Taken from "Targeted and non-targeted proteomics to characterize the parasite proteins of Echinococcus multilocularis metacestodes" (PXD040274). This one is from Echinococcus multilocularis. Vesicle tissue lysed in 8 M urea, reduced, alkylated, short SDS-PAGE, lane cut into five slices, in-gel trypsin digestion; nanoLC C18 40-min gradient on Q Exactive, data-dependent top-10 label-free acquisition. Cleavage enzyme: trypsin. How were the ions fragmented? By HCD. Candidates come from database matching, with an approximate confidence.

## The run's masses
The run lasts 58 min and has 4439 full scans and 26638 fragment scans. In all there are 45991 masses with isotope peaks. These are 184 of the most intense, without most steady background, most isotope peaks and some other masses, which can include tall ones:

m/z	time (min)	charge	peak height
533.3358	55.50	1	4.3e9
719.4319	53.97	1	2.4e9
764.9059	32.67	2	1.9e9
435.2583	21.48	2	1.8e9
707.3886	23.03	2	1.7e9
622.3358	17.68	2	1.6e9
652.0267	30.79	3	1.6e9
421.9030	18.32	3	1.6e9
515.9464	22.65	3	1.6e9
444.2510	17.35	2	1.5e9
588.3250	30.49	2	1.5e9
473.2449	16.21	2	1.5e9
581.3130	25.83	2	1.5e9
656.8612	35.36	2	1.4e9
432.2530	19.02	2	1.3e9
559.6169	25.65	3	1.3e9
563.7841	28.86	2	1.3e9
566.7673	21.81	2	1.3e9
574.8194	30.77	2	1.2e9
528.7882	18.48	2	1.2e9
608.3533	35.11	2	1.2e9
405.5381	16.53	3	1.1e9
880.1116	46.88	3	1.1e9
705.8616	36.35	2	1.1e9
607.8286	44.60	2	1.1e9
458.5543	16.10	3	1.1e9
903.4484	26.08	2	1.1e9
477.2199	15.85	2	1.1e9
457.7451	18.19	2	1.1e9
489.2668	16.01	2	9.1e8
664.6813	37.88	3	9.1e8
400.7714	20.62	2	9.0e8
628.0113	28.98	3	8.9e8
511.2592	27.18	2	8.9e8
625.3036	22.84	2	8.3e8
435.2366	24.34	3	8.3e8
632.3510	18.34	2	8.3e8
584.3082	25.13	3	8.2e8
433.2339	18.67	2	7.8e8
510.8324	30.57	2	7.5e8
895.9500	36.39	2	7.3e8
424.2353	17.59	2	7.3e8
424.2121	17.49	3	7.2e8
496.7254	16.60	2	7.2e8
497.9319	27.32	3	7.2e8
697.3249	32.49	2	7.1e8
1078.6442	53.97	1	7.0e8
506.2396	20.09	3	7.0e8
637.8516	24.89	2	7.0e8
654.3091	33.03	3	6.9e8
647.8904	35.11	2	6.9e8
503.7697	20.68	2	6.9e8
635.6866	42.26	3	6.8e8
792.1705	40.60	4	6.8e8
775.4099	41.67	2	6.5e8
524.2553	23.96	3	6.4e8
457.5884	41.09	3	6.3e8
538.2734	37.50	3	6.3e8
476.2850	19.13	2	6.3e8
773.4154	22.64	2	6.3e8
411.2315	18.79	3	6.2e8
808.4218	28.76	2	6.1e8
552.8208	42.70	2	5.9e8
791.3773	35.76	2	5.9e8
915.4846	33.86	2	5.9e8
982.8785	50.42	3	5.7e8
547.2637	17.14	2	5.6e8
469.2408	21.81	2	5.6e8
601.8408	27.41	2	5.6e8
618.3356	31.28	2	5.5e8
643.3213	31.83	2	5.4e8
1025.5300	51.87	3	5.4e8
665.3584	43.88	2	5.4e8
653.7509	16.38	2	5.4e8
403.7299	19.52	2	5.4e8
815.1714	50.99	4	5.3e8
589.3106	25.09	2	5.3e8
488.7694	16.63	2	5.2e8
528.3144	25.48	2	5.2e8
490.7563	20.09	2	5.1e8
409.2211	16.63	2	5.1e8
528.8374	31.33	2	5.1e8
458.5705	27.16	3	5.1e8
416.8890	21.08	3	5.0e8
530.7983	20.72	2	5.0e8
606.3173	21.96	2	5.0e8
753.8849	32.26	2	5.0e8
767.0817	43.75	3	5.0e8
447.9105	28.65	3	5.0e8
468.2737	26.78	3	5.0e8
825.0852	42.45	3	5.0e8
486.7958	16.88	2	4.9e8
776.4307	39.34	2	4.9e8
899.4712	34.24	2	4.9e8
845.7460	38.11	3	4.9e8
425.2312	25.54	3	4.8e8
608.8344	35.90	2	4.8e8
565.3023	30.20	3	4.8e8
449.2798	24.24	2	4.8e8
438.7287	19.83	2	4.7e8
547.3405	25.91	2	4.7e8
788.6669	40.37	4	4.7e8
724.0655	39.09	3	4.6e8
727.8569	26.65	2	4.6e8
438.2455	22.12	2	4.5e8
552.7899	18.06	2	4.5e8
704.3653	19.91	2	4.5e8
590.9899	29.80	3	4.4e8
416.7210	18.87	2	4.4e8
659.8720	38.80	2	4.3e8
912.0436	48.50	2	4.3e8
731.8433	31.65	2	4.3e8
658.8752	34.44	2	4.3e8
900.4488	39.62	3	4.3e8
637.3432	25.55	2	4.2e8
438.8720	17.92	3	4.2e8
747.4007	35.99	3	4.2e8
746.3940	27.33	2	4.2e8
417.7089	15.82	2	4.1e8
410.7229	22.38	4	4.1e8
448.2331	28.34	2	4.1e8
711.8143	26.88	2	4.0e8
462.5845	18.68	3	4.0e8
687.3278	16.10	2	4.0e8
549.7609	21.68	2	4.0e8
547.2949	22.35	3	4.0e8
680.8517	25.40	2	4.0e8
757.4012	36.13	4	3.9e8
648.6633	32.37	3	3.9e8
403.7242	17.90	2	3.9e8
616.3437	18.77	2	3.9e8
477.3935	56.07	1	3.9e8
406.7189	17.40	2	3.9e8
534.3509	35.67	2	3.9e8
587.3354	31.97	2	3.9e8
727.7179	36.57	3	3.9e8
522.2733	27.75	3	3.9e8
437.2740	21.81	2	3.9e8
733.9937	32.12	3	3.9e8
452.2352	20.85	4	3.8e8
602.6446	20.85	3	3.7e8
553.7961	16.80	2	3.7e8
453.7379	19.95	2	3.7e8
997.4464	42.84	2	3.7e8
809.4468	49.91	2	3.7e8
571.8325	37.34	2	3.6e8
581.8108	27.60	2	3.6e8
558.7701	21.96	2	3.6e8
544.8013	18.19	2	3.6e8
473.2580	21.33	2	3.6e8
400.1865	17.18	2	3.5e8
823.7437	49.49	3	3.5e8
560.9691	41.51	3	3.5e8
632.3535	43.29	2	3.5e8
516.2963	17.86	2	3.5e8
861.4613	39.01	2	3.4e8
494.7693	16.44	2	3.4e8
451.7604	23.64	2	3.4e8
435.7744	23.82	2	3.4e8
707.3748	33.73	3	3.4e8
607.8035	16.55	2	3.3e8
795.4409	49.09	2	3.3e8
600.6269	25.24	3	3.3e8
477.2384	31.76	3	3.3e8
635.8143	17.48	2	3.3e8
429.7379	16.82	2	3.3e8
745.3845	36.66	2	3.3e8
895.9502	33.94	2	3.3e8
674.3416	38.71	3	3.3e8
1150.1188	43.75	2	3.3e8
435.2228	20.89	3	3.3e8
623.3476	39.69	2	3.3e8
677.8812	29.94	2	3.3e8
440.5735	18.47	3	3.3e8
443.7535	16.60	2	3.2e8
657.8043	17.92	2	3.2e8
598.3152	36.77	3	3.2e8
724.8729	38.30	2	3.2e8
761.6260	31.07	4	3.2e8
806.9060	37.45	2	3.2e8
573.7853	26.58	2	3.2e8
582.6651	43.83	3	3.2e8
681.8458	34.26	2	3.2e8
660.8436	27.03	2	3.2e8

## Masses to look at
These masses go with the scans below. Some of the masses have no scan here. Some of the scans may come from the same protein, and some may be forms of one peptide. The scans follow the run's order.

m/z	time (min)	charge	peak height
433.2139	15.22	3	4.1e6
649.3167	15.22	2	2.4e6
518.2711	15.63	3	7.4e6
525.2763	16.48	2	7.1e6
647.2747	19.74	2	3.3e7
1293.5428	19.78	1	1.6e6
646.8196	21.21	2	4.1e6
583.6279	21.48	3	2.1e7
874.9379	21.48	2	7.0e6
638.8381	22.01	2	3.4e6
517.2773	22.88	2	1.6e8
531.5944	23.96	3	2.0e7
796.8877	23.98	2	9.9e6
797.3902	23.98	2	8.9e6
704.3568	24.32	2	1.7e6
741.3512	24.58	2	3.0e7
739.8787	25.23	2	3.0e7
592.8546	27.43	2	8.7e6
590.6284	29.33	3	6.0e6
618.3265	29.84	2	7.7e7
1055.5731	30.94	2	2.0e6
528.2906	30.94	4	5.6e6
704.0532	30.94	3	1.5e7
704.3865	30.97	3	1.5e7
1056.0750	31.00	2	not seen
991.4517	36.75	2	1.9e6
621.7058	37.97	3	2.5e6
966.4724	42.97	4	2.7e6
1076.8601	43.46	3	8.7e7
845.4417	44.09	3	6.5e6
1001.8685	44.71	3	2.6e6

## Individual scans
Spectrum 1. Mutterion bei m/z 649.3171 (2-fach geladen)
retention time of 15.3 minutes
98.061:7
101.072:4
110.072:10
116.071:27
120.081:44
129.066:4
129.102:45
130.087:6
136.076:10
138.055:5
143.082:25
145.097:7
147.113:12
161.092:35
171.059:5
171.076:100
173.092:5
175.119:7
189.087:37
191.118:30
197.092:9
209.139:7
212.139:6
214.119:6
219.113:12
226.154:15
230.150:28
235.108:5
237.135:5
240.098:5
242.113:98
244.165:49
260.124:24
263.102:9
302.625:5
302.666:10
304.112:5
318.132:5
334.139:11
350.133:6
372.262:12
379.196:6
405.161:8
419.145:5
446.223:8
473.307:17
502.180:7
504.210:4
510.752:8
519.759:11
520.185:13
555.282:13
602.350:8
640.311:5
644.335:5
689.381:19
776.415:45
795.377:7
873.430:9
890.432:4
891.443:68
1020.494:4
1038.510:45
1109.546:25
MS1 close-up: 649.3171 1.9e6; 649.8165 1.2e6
Putative peptide: STAFDSSETKPK [confident]
From: Galectin carbohydrate recognition domain (EmuJ_000226500, A0A087W1R9)
Peak annotations: immonium F at 120.081; y1-H2O at 129.102; y1-NH3 at 130.087; TA-CO internal at 145.097; y1 at 147.113; a2 at 161.092; b2-H2O at 171.076; TA internal at 173.092; b2 at 189.087; AF-CO internal at 191.118; TK-H2O internal at 212.139; AF internal at 219.113; y2-H2O at 226.154; TK internal at 230.150; FD-CO internal at 235.108; b3-H2O at 242.113; y2 at 244.165; b3 at 260.124; FD internal at 263.102; SSE internal at 304.112; SET internal at 318.132; AFD internal at 334.139; FDS internal at 350.133; y3 at 372.262; SSET internal at 405.161; y8++ at 446.223; y4 at 473.307; b5-H2O at 504.210; y9-H2O++ at 510.752; y9++ at 519.759; y10++ at 555.282; y5 at 602.350; p-H2O++ at 640.311; y6 at 689.381; y7 at 776.415; y8-H2O at 873.430; y8 at 891.443; y9-H2O at 1020.494; y9 at 1038.510; y10 at 1109.546

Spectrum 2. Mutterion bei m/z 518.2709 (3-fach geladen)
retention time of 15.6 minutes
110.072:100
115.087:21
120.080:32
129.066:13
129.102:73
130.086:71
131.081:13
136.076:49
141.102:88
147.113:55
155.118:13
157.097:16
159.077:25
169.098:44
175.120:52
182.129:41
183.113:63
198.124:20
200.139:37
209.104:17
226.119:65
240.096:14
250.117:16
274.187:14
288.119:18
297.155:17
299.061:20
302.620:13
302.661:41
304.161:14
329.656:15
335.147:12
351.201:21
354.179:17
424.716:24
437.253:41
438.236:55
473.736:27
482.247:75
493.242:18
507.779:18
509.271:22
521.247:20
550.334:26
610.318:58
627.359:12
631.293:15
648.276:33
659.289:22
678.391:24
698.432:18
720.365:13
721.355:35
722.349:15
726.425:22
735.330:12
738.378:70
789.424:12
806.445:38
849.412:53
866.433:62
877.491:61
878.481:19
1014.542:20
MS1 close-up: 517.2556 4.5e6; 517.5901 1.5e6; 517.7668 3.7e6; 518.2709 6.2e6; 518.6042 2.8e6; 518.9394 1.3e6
Putative peptide: QVSSHHAQQIYVR [confident]
From: 40S ribosomal protein S25 (EmuJ_001004500, A0A068YJH0)
Peak annotations: immonium H at 110.072; immonium Y at 136.076; y1 at 175.120; a2 at 200.139; y2 at 274.187; b3-H2O at 297.155; b6-H2O++ at 329.656; y3 at 437.253; b9-H2O++ at 493.242; y8++ at 507.779; b5-H2O at 521.247; y4 at 550.334; b6-NH3 at 659.289; y5 at 678.391; y6-NH3 at 789.424; y6 at 806.445; y7 at 877.491; y8 at 1014.542

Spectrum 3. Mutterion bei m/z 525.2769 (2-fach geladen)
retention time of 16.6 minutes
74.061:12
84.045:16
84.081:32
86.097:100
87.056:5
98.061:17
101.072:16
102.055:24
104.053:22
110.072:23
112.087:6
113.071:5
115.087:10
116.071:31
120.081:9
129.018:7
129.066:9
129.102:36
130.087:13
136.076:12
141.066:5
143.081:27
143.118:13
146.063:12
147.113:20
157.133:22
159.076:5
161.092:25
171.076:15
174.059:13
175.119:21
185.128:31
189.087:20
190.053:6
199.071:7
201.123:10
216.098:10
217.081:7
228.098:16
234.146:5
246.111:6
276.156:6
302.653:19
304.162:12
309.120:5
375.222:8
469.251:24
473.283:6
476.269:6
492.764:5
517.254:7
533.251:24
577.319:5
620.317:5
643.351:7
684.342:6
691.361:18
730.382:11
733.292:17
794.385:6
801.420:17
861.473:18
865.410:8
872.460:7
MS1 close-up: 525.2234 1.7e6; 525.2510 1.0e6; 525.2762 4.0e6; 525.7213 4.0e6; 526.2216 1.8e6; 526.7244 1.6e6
Putative peptide: IAASSM(+15.99)ANLR [likely]; alternatively GTSATVSGLEK [unlikely]
From: Tetraspanin (EmuJ_000355500, A0A068Y056), if the peptide is right
Peak annotations under the best match: immonium L/I at 86.097; immonium N at 87.056; immonium M at 104.053; immonium R-NH3 at 112.087; a2 at 157.133; y1 at 175.119; b2 at 185.128; ASS-H2O internal at 228.098; ASS internal at 246.111; y4 at 473.283; y5 at 620.317; y6-CH4SO at 643.351; y7-CH4SO at 730.382; y7 at 794.385; y8-CH4SO at 801.420; y8 at 865.410; y9-CH4SO at 872.460

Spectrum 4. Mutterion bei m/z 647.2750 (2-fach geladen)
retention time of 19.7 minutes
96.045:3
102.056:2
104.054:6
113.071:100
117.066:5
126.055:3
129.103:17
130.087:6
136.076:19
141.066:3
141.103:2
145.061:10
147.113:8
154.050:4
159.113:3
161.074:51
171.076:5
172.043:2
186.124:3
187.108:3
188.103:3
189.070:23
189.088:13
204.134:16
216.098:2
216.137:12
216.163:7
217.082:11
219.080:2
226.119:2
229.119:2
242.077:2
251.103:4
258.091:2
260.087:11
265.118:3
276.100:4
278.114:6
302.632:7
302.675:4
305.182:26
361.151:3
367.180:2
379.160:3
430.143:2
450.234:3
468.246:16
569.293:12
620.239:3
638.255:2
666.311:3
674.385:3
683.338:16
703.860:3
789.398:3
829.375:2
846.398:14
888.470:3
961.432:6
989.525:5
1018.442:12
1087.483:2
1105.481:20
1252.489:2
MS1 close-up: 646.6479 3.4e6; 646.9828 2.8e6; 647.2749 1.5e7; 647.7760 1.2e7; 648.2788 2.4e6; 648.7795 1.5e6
Putative peptide: GMSGDYNTYTGK [confident]
From: Galectin carbohydrate recognition domain (EmuJ_000226500, A0A087W1R9)
Peak annotations: immonium M at 104.054; SG-CO internal at 117.066; y1-H2O at 129.103; y1-NH3 at 130.087; immonium Y at 136.076; SG internal at 145.061; y1 at 147.113; a2 at 161.074; y2-H2O at 186.124; y2-NH3 at 187.108; NT-CO internal at 188.103; b2 at 189.070; y2 at 204.134; NT internal at 216.098; MS internal at 219.080; SGD-H2O internal at 242.077; b3-H2O at 258.091; SGD internal at 260.087; TY internal at 265.118; b3 at 276.100; YN internal at 278.114; y3 at 305.182; YNT-H2O internal at 361.151; YNT internal at 379.160; b5-H2O at 430.143; y4-H2O at 450.234; y4 at 468.246; y5 at 569.293; y6-NH3 at 666.311; y6 at 683.338; y7-NH3 at 829.375; y7 at 846.398; y8 at 961.432; y9 at 1018.442; y10 at 1105.481

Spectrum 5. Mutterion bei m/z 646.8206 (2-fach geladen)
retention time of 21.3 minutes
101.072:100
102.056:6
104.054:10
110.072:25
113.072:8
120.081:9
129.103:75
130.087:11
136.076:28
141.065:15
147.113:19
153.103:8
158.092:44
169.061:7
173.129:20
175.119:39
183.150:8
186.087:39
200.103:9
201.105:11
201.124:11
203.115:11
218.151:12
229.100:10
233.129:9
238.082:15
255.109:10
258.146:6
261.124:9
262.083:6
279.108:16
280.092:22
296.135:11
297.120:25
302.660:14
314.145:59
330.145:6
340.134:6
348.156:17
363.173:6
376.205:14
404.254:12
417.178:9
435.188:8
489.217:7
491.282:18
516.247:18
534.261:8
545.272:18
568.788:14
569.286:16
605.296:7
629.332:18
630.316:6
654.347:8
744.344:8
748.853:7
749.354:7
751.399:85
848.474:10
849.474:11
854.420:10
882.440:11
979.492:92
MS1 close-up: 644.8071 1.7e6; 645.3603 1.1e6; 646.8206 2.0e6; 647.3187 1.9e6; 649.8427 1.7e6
Putative peptide: NAQPMPYSSVAK [confident]
From: Galectin carbohydrate recognition domain (EmuJ_000226500, A0A087W1R9)
Peak annotations: immonium Q at 101.072; immonium M at 104.054; y1-H2O at 129.103; y1-NH3 at 130.087; immonium Y at 136.076; y1 at 147.113; a2 at 158.092; b2-NH3 at 169.061; b2 at 186.087; AQ internal at 200.103; PM-CO internal at 201.105; y2-NH3 at 201.124; y2 at 218.151; PM internal at 229.100; PY-CO internal at 233.129; SVA internal at 258.146; PY internal at 261.124; b3-H2O at 296.135; b3-NH3 at 297.120; b3 at 314.145; PYS-H2O internal at 330.145; PYS internal at 348.156; y7++ at 376.205; y4 at 404.254; PYSS internal at 435.188; PMPY internal at 489.217; y5 at 491.282; y10-H2O++ at 545.272; PYSSVA internal at 605.296; y6 at 654.347; y7 at 751.399; y8 at 882.440; y9 at 979.492

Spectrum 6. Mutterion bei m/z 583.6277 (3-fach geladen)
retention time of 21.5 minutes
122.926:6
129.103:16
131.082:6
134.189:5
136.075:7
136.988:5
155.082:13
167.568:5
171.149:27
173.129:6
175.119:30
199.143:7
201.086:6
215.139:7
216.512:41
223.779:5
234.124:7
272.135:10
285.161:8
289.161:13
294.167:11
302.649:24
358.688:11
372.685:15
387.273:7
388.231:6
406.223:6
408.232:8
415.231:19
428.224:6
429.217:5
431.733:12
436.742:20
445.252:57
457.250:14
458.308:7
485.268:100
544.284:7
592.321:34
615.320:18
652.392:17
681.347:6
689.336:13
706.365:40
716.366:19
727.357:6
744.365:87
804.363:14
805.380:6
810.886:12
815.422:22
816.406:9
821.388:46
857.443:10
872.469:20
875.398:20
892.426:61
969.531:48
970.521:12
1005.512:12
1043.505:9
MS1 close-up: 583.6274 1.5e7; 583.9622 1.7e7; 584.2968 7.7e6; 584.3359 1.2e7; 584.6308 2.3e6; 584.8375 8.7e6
Putative peptide: RKGDSAEIADNFGVNR [confident]
From: Galectin carbohydrate recognition domain (EmuJ_000226500, A0A087W1R9)
Peak annotations: y1 at 175.119; AE internal at 201.086; y2-NH3 at 272.135; y2 at 289.161; b7++ at 372.685; y3 at 388.231; y4-NH3 at 428.224; y4 at 445.252; b4 at 457.250; b5 at 544.284; y5 at 592.321; b6 at 615.320; y6-NH3 at 689.336; y6 at 706.365; a7 at 716.366; b7 at 744.365; y7-NH3 at 804.363; y7 at 821.388; b8 at 857.443; y8-NH3 at 875.398; y8 at 892.426; y9 at 1005.512; b10 at 1043.505

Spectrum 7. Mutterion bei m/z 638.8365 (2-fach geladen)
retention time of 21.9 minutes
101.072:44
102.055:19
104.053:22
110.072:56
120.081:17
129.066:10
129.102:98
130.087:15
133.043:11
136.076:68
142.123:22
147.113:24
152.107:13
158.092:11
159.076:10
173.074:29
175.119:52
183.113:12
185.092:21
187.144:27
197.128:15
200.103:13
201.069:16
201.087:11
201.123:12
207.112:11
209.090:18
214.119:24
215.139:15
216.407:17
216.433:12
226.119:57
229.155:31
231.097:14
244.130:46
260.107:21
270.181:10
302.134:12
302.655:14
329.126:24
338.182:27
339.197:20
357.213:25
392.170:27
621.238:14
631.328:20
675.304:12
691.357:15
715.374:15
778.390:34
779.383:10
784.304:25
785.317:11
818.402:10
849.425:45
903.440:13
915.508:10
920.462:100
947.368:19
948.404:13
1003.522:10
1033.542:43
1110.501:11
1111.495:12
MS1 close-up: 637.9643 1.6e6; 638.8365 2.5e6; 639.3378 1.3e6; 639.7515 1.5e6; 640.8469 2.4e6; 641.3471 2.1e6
Putative peptide: DKIAASSMANLR [confident]
From: Tetraspanin (EmuJ_000355500, A0A068Y056)
Peak annotations: immonium M at 104.053; y1-NH3 at 158.092; y1 at 175.119; b2-H2O at 226.119; b2 at 244.130; b3 at 357.213; y6 at 691.357; y7 at 778.390; y8 at 849.425; y9-NH3 at 903.440; y9 at 920.462; y10 at 1033.542

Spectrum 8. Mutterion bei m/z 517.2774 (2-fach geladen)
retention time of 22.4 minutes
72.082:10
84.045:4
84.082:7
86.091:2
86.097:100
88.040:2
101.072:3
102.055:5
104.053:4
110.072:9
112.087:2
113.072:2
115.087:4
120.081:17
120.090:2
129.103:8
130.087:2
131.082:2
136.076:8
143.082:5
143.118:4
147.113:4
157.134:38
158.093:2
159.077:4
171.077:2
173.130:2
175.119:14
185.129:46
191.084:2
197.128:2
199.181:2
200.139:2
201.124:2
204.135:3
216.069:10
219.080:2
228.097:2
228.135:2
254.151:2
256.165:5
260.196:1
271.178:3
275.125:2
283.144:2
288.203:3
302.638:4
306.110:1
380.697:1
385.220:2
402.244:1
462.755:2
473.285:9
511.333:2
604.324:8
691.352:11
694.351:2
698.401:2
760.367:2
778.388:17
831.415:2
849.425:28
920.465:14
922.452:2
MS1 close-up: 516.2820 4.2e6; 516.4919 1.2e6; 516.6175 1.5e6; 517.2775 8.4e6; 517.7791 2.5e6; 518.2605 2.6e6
Compared with scan 7, this peptide measures about 243.12 Da lighter. Recurring here: scan 7's y1, y6, y7, y8 and y9.
Putative peptide: IAASSMANLR [confident]
From: Tetraspanin (EmuJ_000355500, A0A068Y056)
Peak annotations: immonium L/I at 86.097; immonium M at 104.053; immonium R-NH3 at 112.087; AA-CO internal at 115.087; AS-CO internal at 131.082; AA internal at 143.082; a2 at 157.134; y1-NH3 at 158.093; AS internal at 159.077; y1 at 175.119; b2 at 185.129; SM-CO internal at 191.084; NL-CO internal at 200.139; SM internal at 219.080; NL internal at 228.135; b3 at 256.165; y2-NH3 at 271.178; y2 at 288.203; SSM internal at 306.110; y3-NH3 at 385.220; y3 at 402.244; y4 at 473.285; y5 at 604.324; y6 at 691.352; y7 at 778.388; y8-H2O at 831.415; y8 at 849.425; y9 at 920.465

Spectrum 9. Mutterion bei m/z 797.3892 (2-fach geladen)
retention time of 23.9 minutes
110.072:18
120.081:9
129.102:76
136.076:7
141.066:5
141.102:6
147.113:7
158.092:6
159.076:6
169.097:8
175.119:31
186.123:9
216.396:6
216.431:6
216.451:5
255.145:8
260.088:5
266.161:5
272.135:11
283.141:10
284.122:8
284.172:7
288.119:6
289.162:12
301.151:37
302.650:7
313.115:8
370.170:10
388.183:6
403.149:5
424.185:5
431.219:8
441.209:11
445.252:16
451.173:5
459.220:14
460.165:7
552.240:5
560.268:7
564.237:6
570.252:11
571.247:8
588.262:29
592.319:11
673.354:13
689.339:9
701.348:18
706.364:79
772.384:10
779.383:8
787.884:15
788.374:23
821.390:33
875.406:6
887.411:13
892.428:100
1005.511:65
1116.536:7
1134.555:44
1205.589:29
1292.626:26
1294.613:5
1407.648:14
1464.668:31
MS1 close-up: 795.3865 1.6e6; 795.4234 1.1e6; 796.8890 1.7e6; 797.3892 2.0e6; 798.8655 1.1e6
Putative peptide: KGDSAEIADNFGVNR as its M+1 isotope [confident]
From: Galectin carbohydrate recognition domain (EmuJ_000226500, A0A087W1R9)
Peak annotations: immonium F at 120.081; SA-H2O internal at 141.066; y1-NH3 at 158.092; SA internal at 159.076; b2-NH3 at 169.097; y1 at 175.119; b2 at 186.123; GDS internal at 260.088; y2-NH3 at 272.135; b3-H2O at 283.141; b3-NH3 at 284.122; SAE internal at 288.119; y2 at 289.162; b3 at 301.151; b4-H2O at 370.170; b4 at 388.183; DSAE internal at 403.149; b5-H2O at 441.209; y4 at 445.252; b5 at 459.220; a6 at 560.268; b6-H2O at 570.252; b6 at 588.262; y5 at 592.319; a7 at 673.354; y6-NH3 at 689.339; b7 at 701.348; y6 at 706.364; b8 at 772.384; p-H2O++ at 787.884; p-NH3++ at 788.374; y7 at 821.390; y8-NH3 at 875.406; b9 at 887.411; y8 at 892.428; y9 at 1005.511; y10-H2O at 1116.536; y10 at 1134.555; y11 at 1205.589; y12 at 1292.626; y13 at 1407.648; y14 at 1464.668

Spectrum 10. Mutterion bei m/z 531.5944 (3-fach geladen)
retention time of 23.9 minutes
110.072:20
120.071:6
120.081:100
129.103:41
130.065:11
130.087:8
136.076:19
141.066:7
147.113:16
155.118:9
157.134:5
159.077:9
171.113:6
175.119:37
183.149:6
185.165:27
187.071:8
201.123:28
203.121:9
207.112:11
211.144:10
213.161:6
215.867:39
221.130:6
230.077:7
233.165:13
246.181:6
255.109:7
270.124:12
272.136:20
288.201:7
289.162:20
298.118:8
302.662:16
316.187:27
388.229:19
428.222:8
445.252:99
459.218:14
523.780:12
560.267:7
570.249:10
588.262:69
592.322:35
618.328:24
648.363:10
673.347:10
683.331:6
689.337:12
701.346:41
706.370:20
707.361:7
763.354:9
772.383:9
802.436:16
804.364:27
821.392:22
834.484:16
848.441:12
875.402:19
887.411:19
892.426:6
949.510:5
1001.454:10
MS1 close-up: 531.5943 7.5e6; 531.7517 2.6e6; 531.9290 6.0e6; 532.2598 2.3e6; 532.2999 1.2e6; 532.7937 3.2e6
Against scan 6, this peptide measures about 156.10 Da lighter. Shared peaks include that scan's y1, y2, y3, y4, y5, y6, y7 and y8. Shifted by that mass: that scan's b6 to 459.218 (b5 here), b7 to 588.262 (b6 here), b8 to 701.346 (b7 here), b10 to 887.411 (b9 here).
Putative peptide: KGDSAEIADNFGVNR [confident]
From: Galectin carbohydrate recognition domain (EmuJ_000226500, A0A087W1R9)
Peak annotations: immonium F at 120.081; SA-H2O internal at 141.066; SA internal at 159.077; y1 at 175.119; AD internal at 187.071; DN internal at 230.077; y2-NH3 at 272.136; y2 at 289.162; y3 at 388.229; y4-NH3 at 428.222; y4 at 445.252; b5 at 459.218; a6 at 560.267; b6-H2O at 570.249; b6 at 588.262; y5 at 592.322; a7 at 673.347; b7-H2O at 683.331; y6-NH3 at 689.337; b7 at 701.346; y6 at 706.370; b8 at 772.383; y7-NH3 at 804.364; y7 at 821.392; y8-NH3 at 875.402; b9 at 887.411; y8 at 892.426; b10 at 1001.454

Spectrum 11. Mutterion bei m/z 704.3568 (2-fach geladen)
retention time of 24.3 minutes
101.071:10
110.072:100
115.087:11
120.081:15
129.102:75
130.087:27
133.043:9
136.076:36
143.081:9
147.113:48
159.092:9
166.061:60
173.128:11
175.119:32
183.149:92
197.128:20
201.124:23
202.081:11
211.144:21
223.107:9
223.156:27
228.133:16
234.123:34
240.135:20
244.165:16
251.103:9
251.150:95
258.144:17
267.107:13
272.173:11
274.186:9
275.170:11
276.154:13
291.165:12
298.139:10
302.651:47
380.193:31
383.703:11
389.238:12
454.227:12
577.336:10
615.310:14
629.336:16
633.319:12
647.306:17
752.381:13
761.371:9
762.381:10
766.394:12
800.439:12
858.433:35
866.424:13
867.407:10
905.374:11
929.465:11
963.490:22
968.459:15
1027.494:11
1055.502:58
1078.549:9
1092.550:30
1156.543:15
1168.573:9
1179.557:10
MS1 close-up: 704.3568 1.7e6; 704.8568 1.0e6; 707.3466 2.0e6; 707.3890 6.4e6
Putative peptide: AAPISTDANLYGSK [confident]
From: Galectin carbohydrate recognition domain (EmuJ_000226500, A0A087W1R9)
Peak annotations: a2 at 115.087; y1-H2O at 129.102; y1-NH3 at 130.087; immonium Y at 136.076; b2 at 143.081; y1 at 147.113; b3 at 240.135; y3 at 291.165; y4 at 454.227; y12++ at 633.319; y7 at 752.381; y8 at 867.407; y9 at 968.459; y10 at 1055.502; b12-H2O at 1156.543; y11 at 1168.573

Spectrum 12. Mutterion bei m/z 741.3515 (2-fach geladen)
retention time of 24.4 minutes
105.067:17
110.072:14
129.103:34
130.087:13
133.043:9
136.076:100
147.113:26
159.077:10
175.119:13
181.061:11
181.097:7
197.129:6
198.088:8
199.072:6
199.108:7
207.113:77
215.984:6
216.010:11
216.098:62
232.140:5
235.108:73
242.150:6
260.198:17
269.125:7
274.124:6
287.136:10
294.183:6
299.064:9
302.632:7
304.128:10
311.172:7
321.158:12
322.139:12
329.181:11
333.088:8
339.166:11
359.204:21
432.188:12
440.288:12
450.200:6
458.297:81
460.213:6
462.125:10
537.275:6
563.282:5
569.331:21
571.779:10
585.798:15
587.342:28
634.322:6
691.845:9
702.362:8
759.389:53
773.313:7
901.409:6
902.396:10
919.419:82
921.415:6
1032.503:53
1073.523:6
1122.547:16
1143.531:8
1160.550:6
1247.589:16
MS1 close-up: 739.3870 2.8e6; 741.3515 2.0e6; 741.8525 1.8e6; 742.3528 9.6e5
Putative peptide: YASQLC(+57.02)GDEPTLK [confident]
From: Galectin carbohydrate recognition domain (EmuJ_000226500, A0A087W1R9)
Peak annotations: y1-H2O at 129.103; y1-NH3 at 130.087; immonium C(cam) at 133.043; immonium Y at 136.076; y1 at 147.113; AS internal at 159.077; PT-H2O internal at 181.097; SQ-H2O internal at 198.088; PT internal at 199.108; a2 at 207.113; SQ internal at 216.098; b2 at 235.108; QL internal at 242.150; y2 at 260.198; ASQ-H2O internal at 269.125; LC(+57.02) internal at 274.124; ASQ internal at 287.136; b3-H2O at 304.128; SQL-H2O internal at 311.172; b3 at 322.139; SQL internal at 329.181; C(+57.02)GD internal at 333.088; b4-H2O at 432.188; y4-H2O at 440.288; b4 at 450.200; y4 at 458.297; y8++ at 460.213; b5 at 563.282; y5-H2O at 569.331; y10-H2O++ at 571.779; y5 at 587.342; y6 at 702.362; y7 at 759.389; y8-H2O at 901.409; y8-NH3 at 902.396; y8 at 919.419; y9 at 1032.503; y10-NH3 at 1143.531; y11 at 1247.589

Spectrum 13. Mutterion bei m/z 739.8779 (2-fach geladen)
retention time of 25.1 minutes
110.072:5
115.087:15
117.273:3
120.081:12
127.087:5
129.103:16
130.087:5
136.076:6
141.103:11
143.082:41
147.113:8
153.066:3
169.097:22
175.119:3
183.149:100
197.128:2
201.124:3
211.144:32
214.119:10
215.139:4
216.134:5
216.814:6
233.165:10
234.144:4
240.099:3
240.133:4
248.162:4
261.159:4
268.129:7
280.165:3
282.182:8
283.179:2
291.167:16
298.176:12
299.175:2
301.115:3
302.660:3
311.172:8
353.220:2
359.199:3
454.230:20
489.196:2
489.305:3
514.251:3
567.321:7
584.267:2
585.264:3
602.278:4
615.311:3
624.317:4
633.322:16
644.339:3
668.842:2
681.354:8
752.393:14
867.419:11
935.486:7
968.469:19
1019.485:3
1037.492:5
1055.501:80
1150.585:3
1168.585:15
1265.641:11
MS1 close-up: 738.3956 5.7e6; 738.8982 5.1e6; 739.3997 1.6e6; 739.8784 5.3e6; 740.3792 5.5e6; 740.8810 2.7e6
Compared with scan 11, the neutral mass is about 71.04 Da heavier. The peaks in common include that scan's y3, y4, y7, y8, y9, y10, y11 and y12++. Shifted by that mass: that scan's b3 to 311.172 (b4 here).
Putative peptide: AAAPISTDANLYGSK [confident]
From: Galectin carbohydrate recognition domain (EmuJ_000226500, A0A087W1R9)
Peak annotations: a2 at 115.087; y1-H2O at 129.103; y1-NH3 at 130.087; immonium Y at 136.076; AP-CO internal at 141.103; b2 at 143.082; y1 at 147.113; AP internal at 169.097; PI-CO internal at 183.149; IS internal at 201.124; PI internal at 211.144; b3 at 214.119; y2-H2O at 216.134; y2 at 234.144; AAP internal at 240.133; PIS-H2O internal at 280.165; API internal at 282.182; a4 at 283.179; y3 at 291.167; PIS internal at 298.176; DAN internal at 301.115; b4 at 311.172; AAPI internal at 353.220; y4 at 454.230; PISTD internal at 514.251; y12-H2O++ at 624.317; y12++ at 633.322; y13++ at 668.842; y6 at 681.354; y7 at 752.393; y8 at 867.419; y9 at 968.469; y10-H2O at 1037.492; y10 at 1055.501; y11-H2O at 1150.585; y11 at 1168.585; y12 at 1265.641

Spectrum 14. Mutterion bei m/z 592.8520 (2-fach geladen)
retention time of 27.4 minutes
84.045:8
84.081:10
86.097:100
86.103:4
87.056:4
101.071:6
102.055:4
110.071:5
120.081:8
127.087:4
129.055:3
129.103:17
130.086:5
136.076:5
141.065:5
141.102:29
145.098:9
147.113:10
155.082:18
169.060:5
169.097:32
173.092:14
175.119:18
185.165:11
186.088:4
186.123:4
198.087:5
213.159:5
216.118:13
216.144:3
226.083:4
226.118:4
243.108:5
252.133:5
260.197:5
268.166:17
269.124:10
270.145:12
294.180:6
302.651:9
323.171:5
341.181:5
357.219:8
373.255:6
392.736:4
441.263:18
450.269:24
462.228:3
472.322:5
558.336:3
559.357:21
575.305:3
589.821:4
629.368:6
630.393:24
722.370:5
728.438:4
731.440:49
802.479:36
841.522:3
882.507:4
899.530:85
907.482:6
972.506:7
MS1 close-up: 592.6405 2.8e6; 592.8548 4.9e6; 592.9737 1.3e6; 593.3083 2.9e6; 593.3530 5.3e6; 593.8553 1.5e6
Putative peptide: ATLPATASVVVR [confident]
From: Galectin carbohydrate recognition domain (EmuJ_000226500, A0A087W1R9)
Peak annotations: immonium L/I at 86.097; PA-CO internal at 141.102; a2 at 145.098; b2-H2O at 155.082; PA internal at 169.097; b2 at 173.092; y1 at 175.119; PAT-H2O internal at 252.133; b3-H2O at 268.166; PAT internal at 270.145; PATA internal at 341.181; y7-H2O++ at 357.219; y3 at 373.255; y8-H2O++ at 392.736; y9-H2O++ at 441.263; y9++ at 450.269; y4 at 472.322; y5 at 559.357; y6 at 630.393; y7 at 731.440; y8 at 802.479; y9-NH3 at 882.507; y9 at 899.530

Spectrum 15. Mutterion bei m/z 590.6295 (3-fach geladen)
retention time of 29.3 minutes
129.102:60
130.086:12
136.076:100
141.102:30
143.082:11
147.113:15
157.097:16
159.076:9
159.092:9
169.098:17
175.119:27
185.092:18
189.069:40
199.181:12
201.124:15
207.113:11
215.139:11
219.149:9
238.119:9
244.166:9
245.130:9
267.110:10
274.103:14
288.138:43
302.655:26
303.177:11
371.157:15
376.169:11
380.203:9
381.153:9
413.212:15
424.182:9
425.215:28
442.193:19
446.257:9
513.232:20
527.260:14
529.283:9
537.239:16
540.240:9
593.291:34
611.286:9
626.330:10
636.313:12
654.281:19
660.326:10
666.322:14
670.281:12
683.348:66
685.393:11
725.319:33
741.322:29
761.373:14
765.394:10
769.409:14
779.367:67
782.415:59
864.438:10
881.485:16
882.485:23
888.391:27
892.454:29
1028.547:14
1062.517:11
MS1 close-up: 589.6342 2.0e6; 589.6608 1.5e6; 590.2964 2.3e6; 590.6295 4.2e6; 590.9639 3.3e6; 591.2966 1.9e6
Putative peptide: SPVKIEDIYANDSRY [confident]
From: Galectin carbohydrate recognition domain (EmuJ_000226500, A0A087W1R9)
Peak annotations: immonium Y at 136.076; a2 at 157.097; b2 at 185.092; y3 at 425.215; y4 at 540.240; y5 at 654.281; y6 at 725.319; b7 at 769.409; b8 at 882.485; y7 at 888.391; b9-NH3 at 1028.547

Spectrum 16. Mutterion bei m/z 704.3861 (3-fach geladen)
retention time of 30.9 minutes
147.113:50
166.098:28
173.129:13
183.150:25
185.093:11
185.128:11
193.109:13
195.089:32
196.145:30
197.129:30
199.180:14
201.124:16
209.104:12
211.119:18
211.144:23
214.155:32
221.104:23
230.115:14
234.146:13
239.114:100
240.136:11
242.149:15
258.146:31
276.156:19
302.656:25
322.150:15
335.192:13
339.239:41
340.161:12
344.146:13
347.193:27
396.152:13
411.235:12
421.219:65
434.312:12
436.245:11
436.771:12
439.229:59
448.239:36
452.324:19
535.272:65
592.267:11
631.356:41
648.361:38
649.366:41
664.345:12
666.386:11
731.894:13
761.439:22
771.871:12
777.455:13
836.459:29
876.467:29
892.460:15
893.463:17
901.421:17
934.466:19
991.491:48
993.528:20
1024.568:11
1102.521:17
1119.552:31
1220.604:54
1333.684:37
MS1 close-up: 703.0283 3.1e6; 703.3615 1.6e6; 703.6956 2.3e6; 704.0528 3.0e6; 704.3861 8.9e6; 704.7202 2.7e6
Putative peptide: HTTVPLKLTQDDLLSTAEK as its M+1 isotope [confident]
From: Galectin carbohydrate recognition domain (EmuJ_000226500, A0A087W1R9)
Peak annotations: y1 at 147.113; TV-CO internal at 173.129; PL-CO internal at 183.150; VP internal at 197.129; TV internal at 201.124; a2 at 211.119; PL internal at 211.144; b2-H2O at 221.104; TQ internal at 230.115; b2 at 239.114; y2-H2O at 258.146; y2 at 276.156; b3-H2O at 322.150; PLK internal at 339.239; b3 at 340.161; DDL internal at 344.146; y3 at 347.193; a4 at 411.235; b4-H2O at 421.219; b8-H2O++ at 436.771; b4 at 439.229; y4 at 448.239; PLKL internal at 452.324; y5 at 535.272; b6-H2O at 631.356; y6 at 648.361; b6 at 649.366; b13++ at 731.894; y7 at 761.439; b7 at 777.455; y15++ at 836.459; y8 at 876.467; y9 at 991.491; y10-NH3 at 1102.521; y10 at 1119.552; y11 at 1220.604; y12 at 1333.684

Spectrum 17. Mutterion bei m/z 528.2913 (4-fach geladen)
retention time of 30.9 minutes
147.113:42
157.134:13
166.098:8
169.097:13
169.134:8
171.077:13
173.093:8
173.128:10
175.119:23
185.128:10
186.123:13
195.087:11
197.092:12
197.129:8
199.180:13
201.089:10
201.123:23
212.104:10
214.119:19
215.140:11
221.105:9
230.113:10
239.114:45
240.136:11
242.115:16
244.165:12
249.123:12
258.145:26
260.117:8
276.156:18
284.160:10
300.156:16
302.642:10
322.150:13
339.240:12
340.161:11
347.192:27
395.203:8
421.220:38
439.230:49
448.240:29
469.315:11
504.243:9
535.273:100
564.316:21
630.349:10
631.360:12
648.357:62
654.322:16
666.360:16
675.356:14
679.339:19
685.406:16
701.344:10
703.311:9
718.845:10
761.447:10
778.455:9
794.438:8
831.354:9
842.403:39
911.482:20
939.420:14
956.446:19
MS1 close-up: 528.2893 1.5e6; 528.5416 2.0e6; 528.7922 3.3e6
Putative peptide: HTTVPLKLTQDDLLSTAEK [confident]
From: Galectin carbohydrate recognition domain (EmuJ_000226500, A0A087W1R9)
Peak annotations: y1 at 147.113; VP-CO internal at 169.134; TA internal at 173.093; TV-CO internal at 173.128; VP internal at 197.129; AE internal at 201.089; TV internal at 201.123; TQ-H2O internal at 212.104; LT internal at 215.140; b2-H2O at 221.105; TQ internal at 230.113; b2 at 239.114; y2-H2O at 258.145; y2 at 276.156; b3-H2O at 322.150; PLK internal at 339.240; b3 at 340.161; y3 at 347.192; b4-H2O at 421.220; b4 at 439.230; y4 at 448.240; y5 at 535.273; y6-H2O at 630.349; b6-H2O at 631.360; y6 at 648.357; b12++ at 675.356; y7 at 761.447

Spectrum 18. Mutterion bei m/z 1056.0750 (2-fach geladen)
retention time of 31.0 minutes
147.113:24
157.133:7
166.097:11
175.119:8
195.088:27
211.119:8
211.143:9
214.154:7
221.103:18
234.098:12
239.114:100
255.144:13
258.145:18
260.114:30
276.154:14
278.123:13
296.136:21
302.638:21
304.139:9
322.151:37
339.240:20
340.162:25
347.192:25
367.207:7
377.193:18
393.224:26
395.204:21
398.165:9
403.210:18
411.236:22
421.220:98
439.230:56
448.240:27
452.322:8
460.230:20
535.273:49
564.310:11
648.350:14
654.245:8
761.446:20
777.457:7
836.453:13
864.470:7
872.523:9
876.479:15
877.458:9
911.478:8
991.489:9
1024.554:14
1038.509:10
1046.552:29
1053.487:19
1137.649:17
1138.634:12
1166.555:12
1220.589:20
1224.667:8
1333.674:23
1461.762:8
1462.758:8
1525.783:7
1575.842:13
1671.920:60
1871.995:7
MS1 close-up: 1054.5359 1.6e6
Putative peptide: HTTVPLKLTQDDLLSTAEK as its M+1 isotope [confident]
From: Galectin carbohydrate recognition domain (EmuJ_000226500, A0A087W1R9)
Peak annotations: y1 at 147.113; a2 at 211.119; PL internal at 211.143; b2-H2O at 221.103; b2 at 239.114; y2-H2O at 258.145; y2 at 276.154; b3-H2O at 322.151; PLK internal at 339.240; b3 at 340.162; y3 at 347.192; a4 at 411.236; b4-H2O at 421.220; b4 at 439.230; y4 at 448.240; PLKL internal at 452.322; y5 at 535.273; y6 at 648.350; y7 at 761.446; b7 at 777.457; y15++ at 836.453; b8-H2O at 872.523; y8 at 876.479; y9 at 991.489; p-H2O++ at 1046.552; y11 at 1220.589; y12 at 1333.674; y13 at 1461.762; y13 isotope at 1462.758; y15 at 1671.920; y17 at 1871.995

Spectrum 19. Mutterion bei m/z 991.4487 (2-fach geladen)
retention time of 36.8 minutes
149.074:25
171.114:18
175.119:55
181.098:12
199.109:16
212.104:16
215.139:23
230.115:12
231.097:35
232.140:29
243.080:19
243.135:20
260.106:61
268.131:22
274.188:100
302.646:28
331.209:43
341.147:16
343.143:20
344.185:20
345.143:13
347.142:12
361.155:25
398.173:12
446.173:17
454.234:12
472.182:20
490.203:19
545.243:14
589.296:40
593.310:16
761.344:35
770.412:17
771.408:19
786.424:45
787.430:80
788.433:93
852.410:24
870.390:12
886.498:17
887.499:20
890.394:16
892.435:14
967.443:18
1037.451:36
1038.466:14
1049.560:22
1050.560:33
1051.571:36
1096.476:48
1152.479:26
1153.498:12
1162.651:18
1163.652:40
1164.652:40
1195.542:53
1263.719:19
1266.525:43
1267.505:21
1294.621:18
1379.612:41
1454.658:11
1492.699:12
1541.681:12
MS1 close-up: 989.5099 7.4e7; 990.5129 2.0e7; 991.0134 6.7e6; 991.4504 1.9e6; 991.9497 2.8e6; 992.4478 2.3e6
Putative peptide: MQTEILNDFEGDAEDVR [confident]
From: Tetraspanin (EmuJ_000355500, A0A068Y056)
Peak annotations: y1 at 175.119; b2-NH3 at 243.080; b2 at 260.106; y2 at 274.188; b3-H2O at 343.143; TEI internal at 344.185; b3 at 361.155; b4-H2O at 472.182; b4 at 490.203; y5 at 589.296; y7 at 761.344; y8 at 890.394; y9 at 1037.451; y10 at 1152.479; y11 at 1266.525; y12 at 1379.612; y13 at 1492.699

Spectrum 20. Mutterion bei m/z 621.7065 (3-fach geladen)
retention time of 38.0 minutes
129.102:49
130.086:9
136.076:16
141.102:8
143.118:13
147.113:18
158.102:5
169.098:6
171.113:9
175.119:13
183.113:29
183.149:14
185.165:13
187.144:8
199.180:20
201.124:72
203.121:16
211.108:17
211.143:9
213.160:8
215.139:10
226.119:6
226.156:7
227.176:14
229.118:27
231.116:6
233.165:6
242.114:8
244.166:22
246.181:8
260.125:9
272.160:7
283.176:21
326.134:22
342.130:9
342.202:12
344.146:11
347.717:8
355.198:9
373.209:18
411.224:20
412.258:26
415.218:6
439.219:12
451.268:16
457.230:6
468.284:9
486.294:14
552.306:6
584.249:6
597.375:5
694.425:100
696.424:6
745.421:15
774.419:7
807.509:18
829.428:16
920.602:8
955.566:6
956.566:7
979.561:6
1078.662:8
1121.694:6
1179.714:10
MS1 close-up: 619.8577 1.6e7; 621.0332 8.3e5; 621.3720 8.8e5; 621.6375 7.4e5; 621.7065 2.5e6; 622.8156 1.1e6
Putative peptide: EVDIIITSALIPGKPAPK as its M+1 isotope [confident]
From: NAD(P) transhydrogenase, mitochondrial (A0A068Y5L2)
Peak annotations: y1-H2O at 129.102; y1-NH3 at 130.086; PA-CO internal at 141.102; y1 at 147.113; PA internal at 169.098; IP-CO internal at 183.149; IT-CO internal at 187.144; II-CO internal at 199.180; a2 at 201.124; b2-H2O at 211.108; IP internal at 211.143; IT internal at 215.139; y2-H2O at 226.156; II internal at 227.176; b2 at 229.118; TSA-H2O internal at 242.114; y2 at 244.166; TSA internal at 260.125; SAL internal at 272.160; PGK internal at 283.176; b3-H2O at 326.134; DII internal at 342.202; b3 at 344.146; y7++ at 347.717; ITSA internal at 373.209; y4 at 412.258; b4-H2O at 439.219; PGKPA internal at 451.268; b4 at 457.230; b5-H2O at 552.306; y6 at 597.375; y7 at 694.425; y8 at 807.509; y9 at 920.602; y11 at 1078.662; y12 at 1179.714

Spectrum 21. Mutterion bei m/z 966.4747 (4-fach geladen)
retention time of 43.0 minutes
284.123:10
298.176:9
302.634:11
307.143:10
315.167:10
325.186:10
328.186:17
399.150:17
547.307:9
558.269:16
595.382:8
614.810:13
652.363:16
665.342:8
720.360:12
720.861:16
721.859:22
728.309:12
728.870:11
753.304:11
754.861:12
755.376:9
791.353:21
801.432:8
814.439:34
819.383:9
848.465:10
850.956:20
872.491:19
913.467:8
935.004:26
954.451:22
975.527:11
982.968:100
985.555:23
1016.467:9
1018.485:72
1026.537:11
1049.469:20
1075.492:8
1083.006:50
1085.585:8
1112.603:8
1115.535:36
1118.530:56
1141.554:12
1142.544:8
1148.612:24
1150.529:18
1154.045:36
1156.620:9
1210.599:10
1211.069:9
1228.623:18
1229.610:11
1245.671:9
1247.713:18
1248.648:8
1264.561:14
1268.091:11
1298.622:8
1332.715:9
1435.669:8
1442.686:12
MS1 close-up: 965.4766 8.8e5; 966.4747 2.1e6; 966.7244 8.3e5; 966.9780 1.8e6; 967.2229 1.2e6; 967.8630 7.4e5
Putative peptide: AMVDSMRPGAVIVDLAAEAGGNVETTRPGEMYVGGANR as its M+1 isotope [probable]
From: NAD(P) transhydrogenase, mitochondrial (A0A068Y5L2)
Peak annotations: PGE internal at 284.123; PGAV internal at 325.186; IVD internal at 328.186; b11++ at 558.269; b12++ at 614.810; b14++ at 721.859; y14++ at 754.861; b7 at 791.353; y15++ at 819.383; y18++ at 954.451; y19++ at 982.968; b10 at 1016.467; y20++ at 1018.485; y21++ at 1083.006; b11 at 1115.535; y22++ at 1118.530; y11 at 1150.529; y23++ at 1154.045; y24++ at 1210.599; b12 at 1228.623; y25++ at 1268.091

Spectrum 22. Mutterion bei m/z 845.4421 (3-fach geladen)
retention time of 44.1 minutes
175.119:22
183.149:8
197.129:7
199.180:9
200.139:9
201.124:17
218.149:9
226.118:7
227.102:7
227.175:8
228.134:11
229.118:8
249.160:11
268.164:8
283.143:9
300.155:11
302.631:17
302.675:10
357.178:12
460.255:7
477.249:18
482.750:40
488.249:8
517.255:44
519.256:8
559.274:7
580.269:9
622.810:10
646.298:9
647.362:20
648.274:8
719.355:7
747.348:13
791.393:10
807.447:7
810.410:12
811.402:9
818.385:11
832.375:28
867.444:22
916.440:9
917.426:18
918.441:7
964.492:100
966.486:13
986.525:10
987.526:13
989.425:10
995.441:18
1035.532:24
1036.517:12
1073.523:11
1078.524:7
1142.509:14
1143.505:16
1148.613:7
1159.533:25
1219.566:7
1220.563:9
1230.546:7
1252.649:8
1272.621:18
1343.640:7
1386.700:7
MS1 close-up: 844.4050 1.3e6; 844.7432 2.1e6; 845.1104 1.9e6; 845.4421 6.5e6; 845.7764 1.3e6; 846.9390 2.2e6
Putative peptide: AVGELMEDAKDIIIAPGYGLC(+57.02)VAK as its M+1 isotope [confident]
From: NAD(P) transhydrogenase, mitochondrial (A0A068Y5L2)
Peak annotations: II-CO internal at 199.180; a3 at 200.139; y2-NH3 at 201.124; y2 at 218.149; APG internal at 226.118; II internal at 227.175; b3 at 228.134; DI internal at 229.118; GEL internal at 300.155; b4 at 357.178; y4 at 477.249; y9++ at 482.750; PGYGL internal at 488.249; b11++ at 580.269; y6 at 647.362; y7 at 810.410; y8 at 867.444; y9 at 964.492; y10 at 1035.532; b11-NH3 at 1142.509; b11-NH3 isotope at 1143.505; y11 at 1148.613; b11 at 1159.533; b12 at 1272.621

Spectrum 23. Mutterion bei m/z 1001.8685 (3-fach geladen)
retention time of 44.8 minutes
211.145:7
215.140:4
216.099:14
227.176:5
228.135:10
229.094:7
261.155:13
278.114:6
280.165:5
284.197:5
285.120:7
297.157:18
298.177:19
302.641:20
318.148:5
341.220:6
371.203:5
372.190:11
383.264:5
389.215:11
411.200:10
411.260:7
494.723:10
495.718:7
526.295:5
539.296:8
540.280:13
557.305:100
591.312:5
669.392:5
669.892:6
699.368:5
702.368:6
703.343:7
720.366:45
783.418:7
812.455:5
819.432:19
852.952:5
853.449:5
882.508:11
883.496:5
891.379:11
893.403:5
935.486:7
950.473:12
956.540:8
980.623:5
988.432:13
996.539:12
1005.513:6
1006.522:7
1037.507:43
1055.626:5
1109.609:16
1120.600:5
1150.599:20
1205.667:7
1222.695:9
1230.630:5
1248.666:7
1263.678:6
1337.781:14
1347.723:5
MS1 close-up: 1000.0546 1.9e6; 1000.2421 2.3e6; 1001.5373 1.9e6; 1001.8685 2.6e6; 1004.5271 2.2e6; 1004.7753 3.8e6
Putative peptide: SPLIDKEVNLLNTNSTLISMVYPAQNK as its M+1 isotope [probable]
From: NAD(P) transhydrogenase, mitochondrial (A0A068Y5L2)
Peak annotations: PL internal at 211.145; TL internal at 215.140; NT internal at 216.099; LI internal at 227.176; NL internal at 228.135; y2 at 261.155; b3-H2O at 280.165; PAQ internal at 297.157; b3 at 298.177; SMV internal at 318.148; NLL internal at 341.220; y3-H2O at 371.203; y3-NH3 at 372.190; a4 at 383.264; y3 at 389.215; PAQN internal at 411.200; b4 at 411.260; b5 at 526.295; y5-NH3 at 540.280; y5 at 557.305; y6-NH3 at 703.343; y6 at 720.366; b7 at 783.418; y7 at 819.432; b8 at 882.508; y8 at 950.473; b9 at 996.539; y9 at 1037.507; b10 at 1109.609; y10 at 1150.599; b11-NH3 at 1205.667; b11 at 1222.695; y22-NH3++ at 1230.630; y11 at 1263.678; y12-NH3 at 1347.723

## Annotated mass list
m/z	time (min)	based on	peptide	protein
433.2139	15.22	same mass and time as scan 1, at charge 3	STAFDSSETKPK	Galectin carbohydrate recognition domain (A0A087W1R9)
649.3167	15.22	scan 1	STAFDSSETKPK	Galectin carbohydrate recognition domain (A0A087W1R9)
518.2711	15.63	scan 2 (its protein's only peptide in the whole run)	QVSSHHAQQIYVR	40S ribosomal protein S25 (A0A068YJH0) (rests on one peptide)
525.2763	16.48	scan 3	IAASSM(+15.99)ANLR (uncertain)	Tetraspanin (A0A068Y056), if the peptide is right
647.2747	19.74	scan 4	GMSGDYNTYTGK	Galectin carbohydrate recognition domain (A0A087W1R9)
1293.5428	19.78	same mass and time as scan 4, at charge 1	GMSGDYNTYTGK	Galectin carbohydrate recognition domain (A0A087W1R9)
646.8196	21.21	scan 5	NAQPMPYSSVAK	Galectin carbohydrate recognition domain (A0A087W1R9)
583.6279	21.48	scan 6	RKGDSAEIADNFGVNR	Galectin carbohydrate recognition domain (A0A087W1R9)
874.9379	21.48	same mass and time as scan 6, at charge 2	RKGDSAEIADNFGVNR	Galectin carbohydrate recognition domain (A0A087W1R9)
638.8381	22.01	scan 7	DKIAASSMANLR	Tetraspanin (A0A068Y056)
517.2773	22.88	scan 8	IAASSMANLR	Tetraspanin (A0A068Y056)
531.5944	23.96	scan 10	KGDSAEIADNFGVNR	Galectin carbohydrate recognition domain (A0A087W1R9)
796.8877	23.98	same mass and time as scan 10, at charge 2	KGDSAEIADNFGVNR	Galectin carbohydrate recognition domain (A0A087W1R9)
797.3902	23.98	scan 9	KGDSAEIADNFGVNR as its M+1 isotope	Galectin carbohydrate recognition domain (A0A087W1R9)
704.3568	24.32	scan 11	AAPISTDANLYGSK	Galectin carbohydrate recognition domain (A0A087W1R9)
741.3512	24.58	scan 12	YASQLC(+57.02)GDEPTLK	Galectin carbohydrate recognition domain (A0A087W1R9)
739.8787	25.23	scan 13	AAAPISTDANLYGSK	Galectin carbohydrate recognition domain (A0A087W1R9)
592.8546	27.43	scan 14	ATLPATASVVVR	Galectin carbohydrate recognition domain (A0A087W1R9)
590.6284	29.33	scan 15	SPVKIEDIYANDSRY	Galectin carbohydrate recognition domain (A0A087W1R9)
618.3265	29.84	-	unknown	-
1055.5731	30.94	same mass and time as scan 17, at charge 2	HTTVPLKLTQDDLLSTAEK	Galectin carbohydrate recognition domain (A0A087W1R9)
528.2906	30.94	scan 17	HTTVPLKLTQDDLLSTAEK	Galectin carbohydrate recognition domain (A0A087W1R9)
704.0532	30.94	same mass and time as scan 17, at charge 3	HTTVPLKLTQDDLLSTAEK	Galectin carbohydrate recognition domain (A0A087W1R9)
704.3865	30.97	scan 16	HTTVPLKLTQDDLLSTAEK as its M+1 isotope	Galectin carbohydrate recognition domain (A0A087W1R9)
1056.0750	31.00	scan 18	HTTVPLKLTQDDLLSTAEK as its M+1 isotope	Galectin carbohydrate recognition domain (A0A087W1R9)
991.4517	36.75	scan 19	MQTEILNDFEGDAEDVR	Tetraspanin (A0A068Y056)
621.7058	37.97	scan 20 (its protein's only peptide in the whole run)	EVDIIITSALIPGKPAPK as its M+1 isotope	NAD(P) transhydrogenase, mitochondrial (A0A068Y5L2) (rests on one peptide)
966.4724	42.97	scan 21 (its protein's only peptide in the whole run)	AMVDSMRPGAVIVDLAAEAGGNVETTRPGEMYVGGANR as its M+1 isotope	NAD(P) transhydrogenase, mitochondrial (A0A068Y5L2) (rests on one peptide)
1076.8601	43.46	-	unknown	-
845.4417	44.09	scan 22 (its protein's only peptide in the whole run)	AVGELMEDAKDIIIAPGYGLC(+57.02)VAK as its M+1 isotope	NAD(P) transhydrogenase, mitochondrial (A0A068Y5L2) (rests on one peptide)
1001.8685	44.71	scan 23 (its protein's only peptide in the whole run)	SPLIDKEVNLLNTNSTLISMVYPAQNK as its M+1 isotope	NAD(P) transhydrogenase, mitochondrial (A0A068Y5L2) (rests on one peptide)

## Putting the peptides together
- Scans 1, 4, 5, 6, 9, 10, 11, 12, 13, 14, 15, 16, 17 and 18: 11 peptides of Galectin carbohydrate recognition domain (EmuJ_000226500, A0A087W1R9). These scans cover residues 644-690, 816-827, 869-883, 904-915, 1009-1021, 1116-1127 and 1277-1291 of its 1291 residues.
- Scans 7, 8 and 19: 3 peptides of Tetraspanin (EmuJ_000355500, A0A068Y056). These scans cover residues 44-60 and 213-224 of its 263 residues. Scan 3 may belong here too.
- Scans 20, 21, 22 and 23: 4 peptides of NAD(P) transhydrogenase, mitochondrial (A0A068Y5L2). These scans cover residues 121-147, 296-313, 318-355 and 912-935 of its 1078 residues.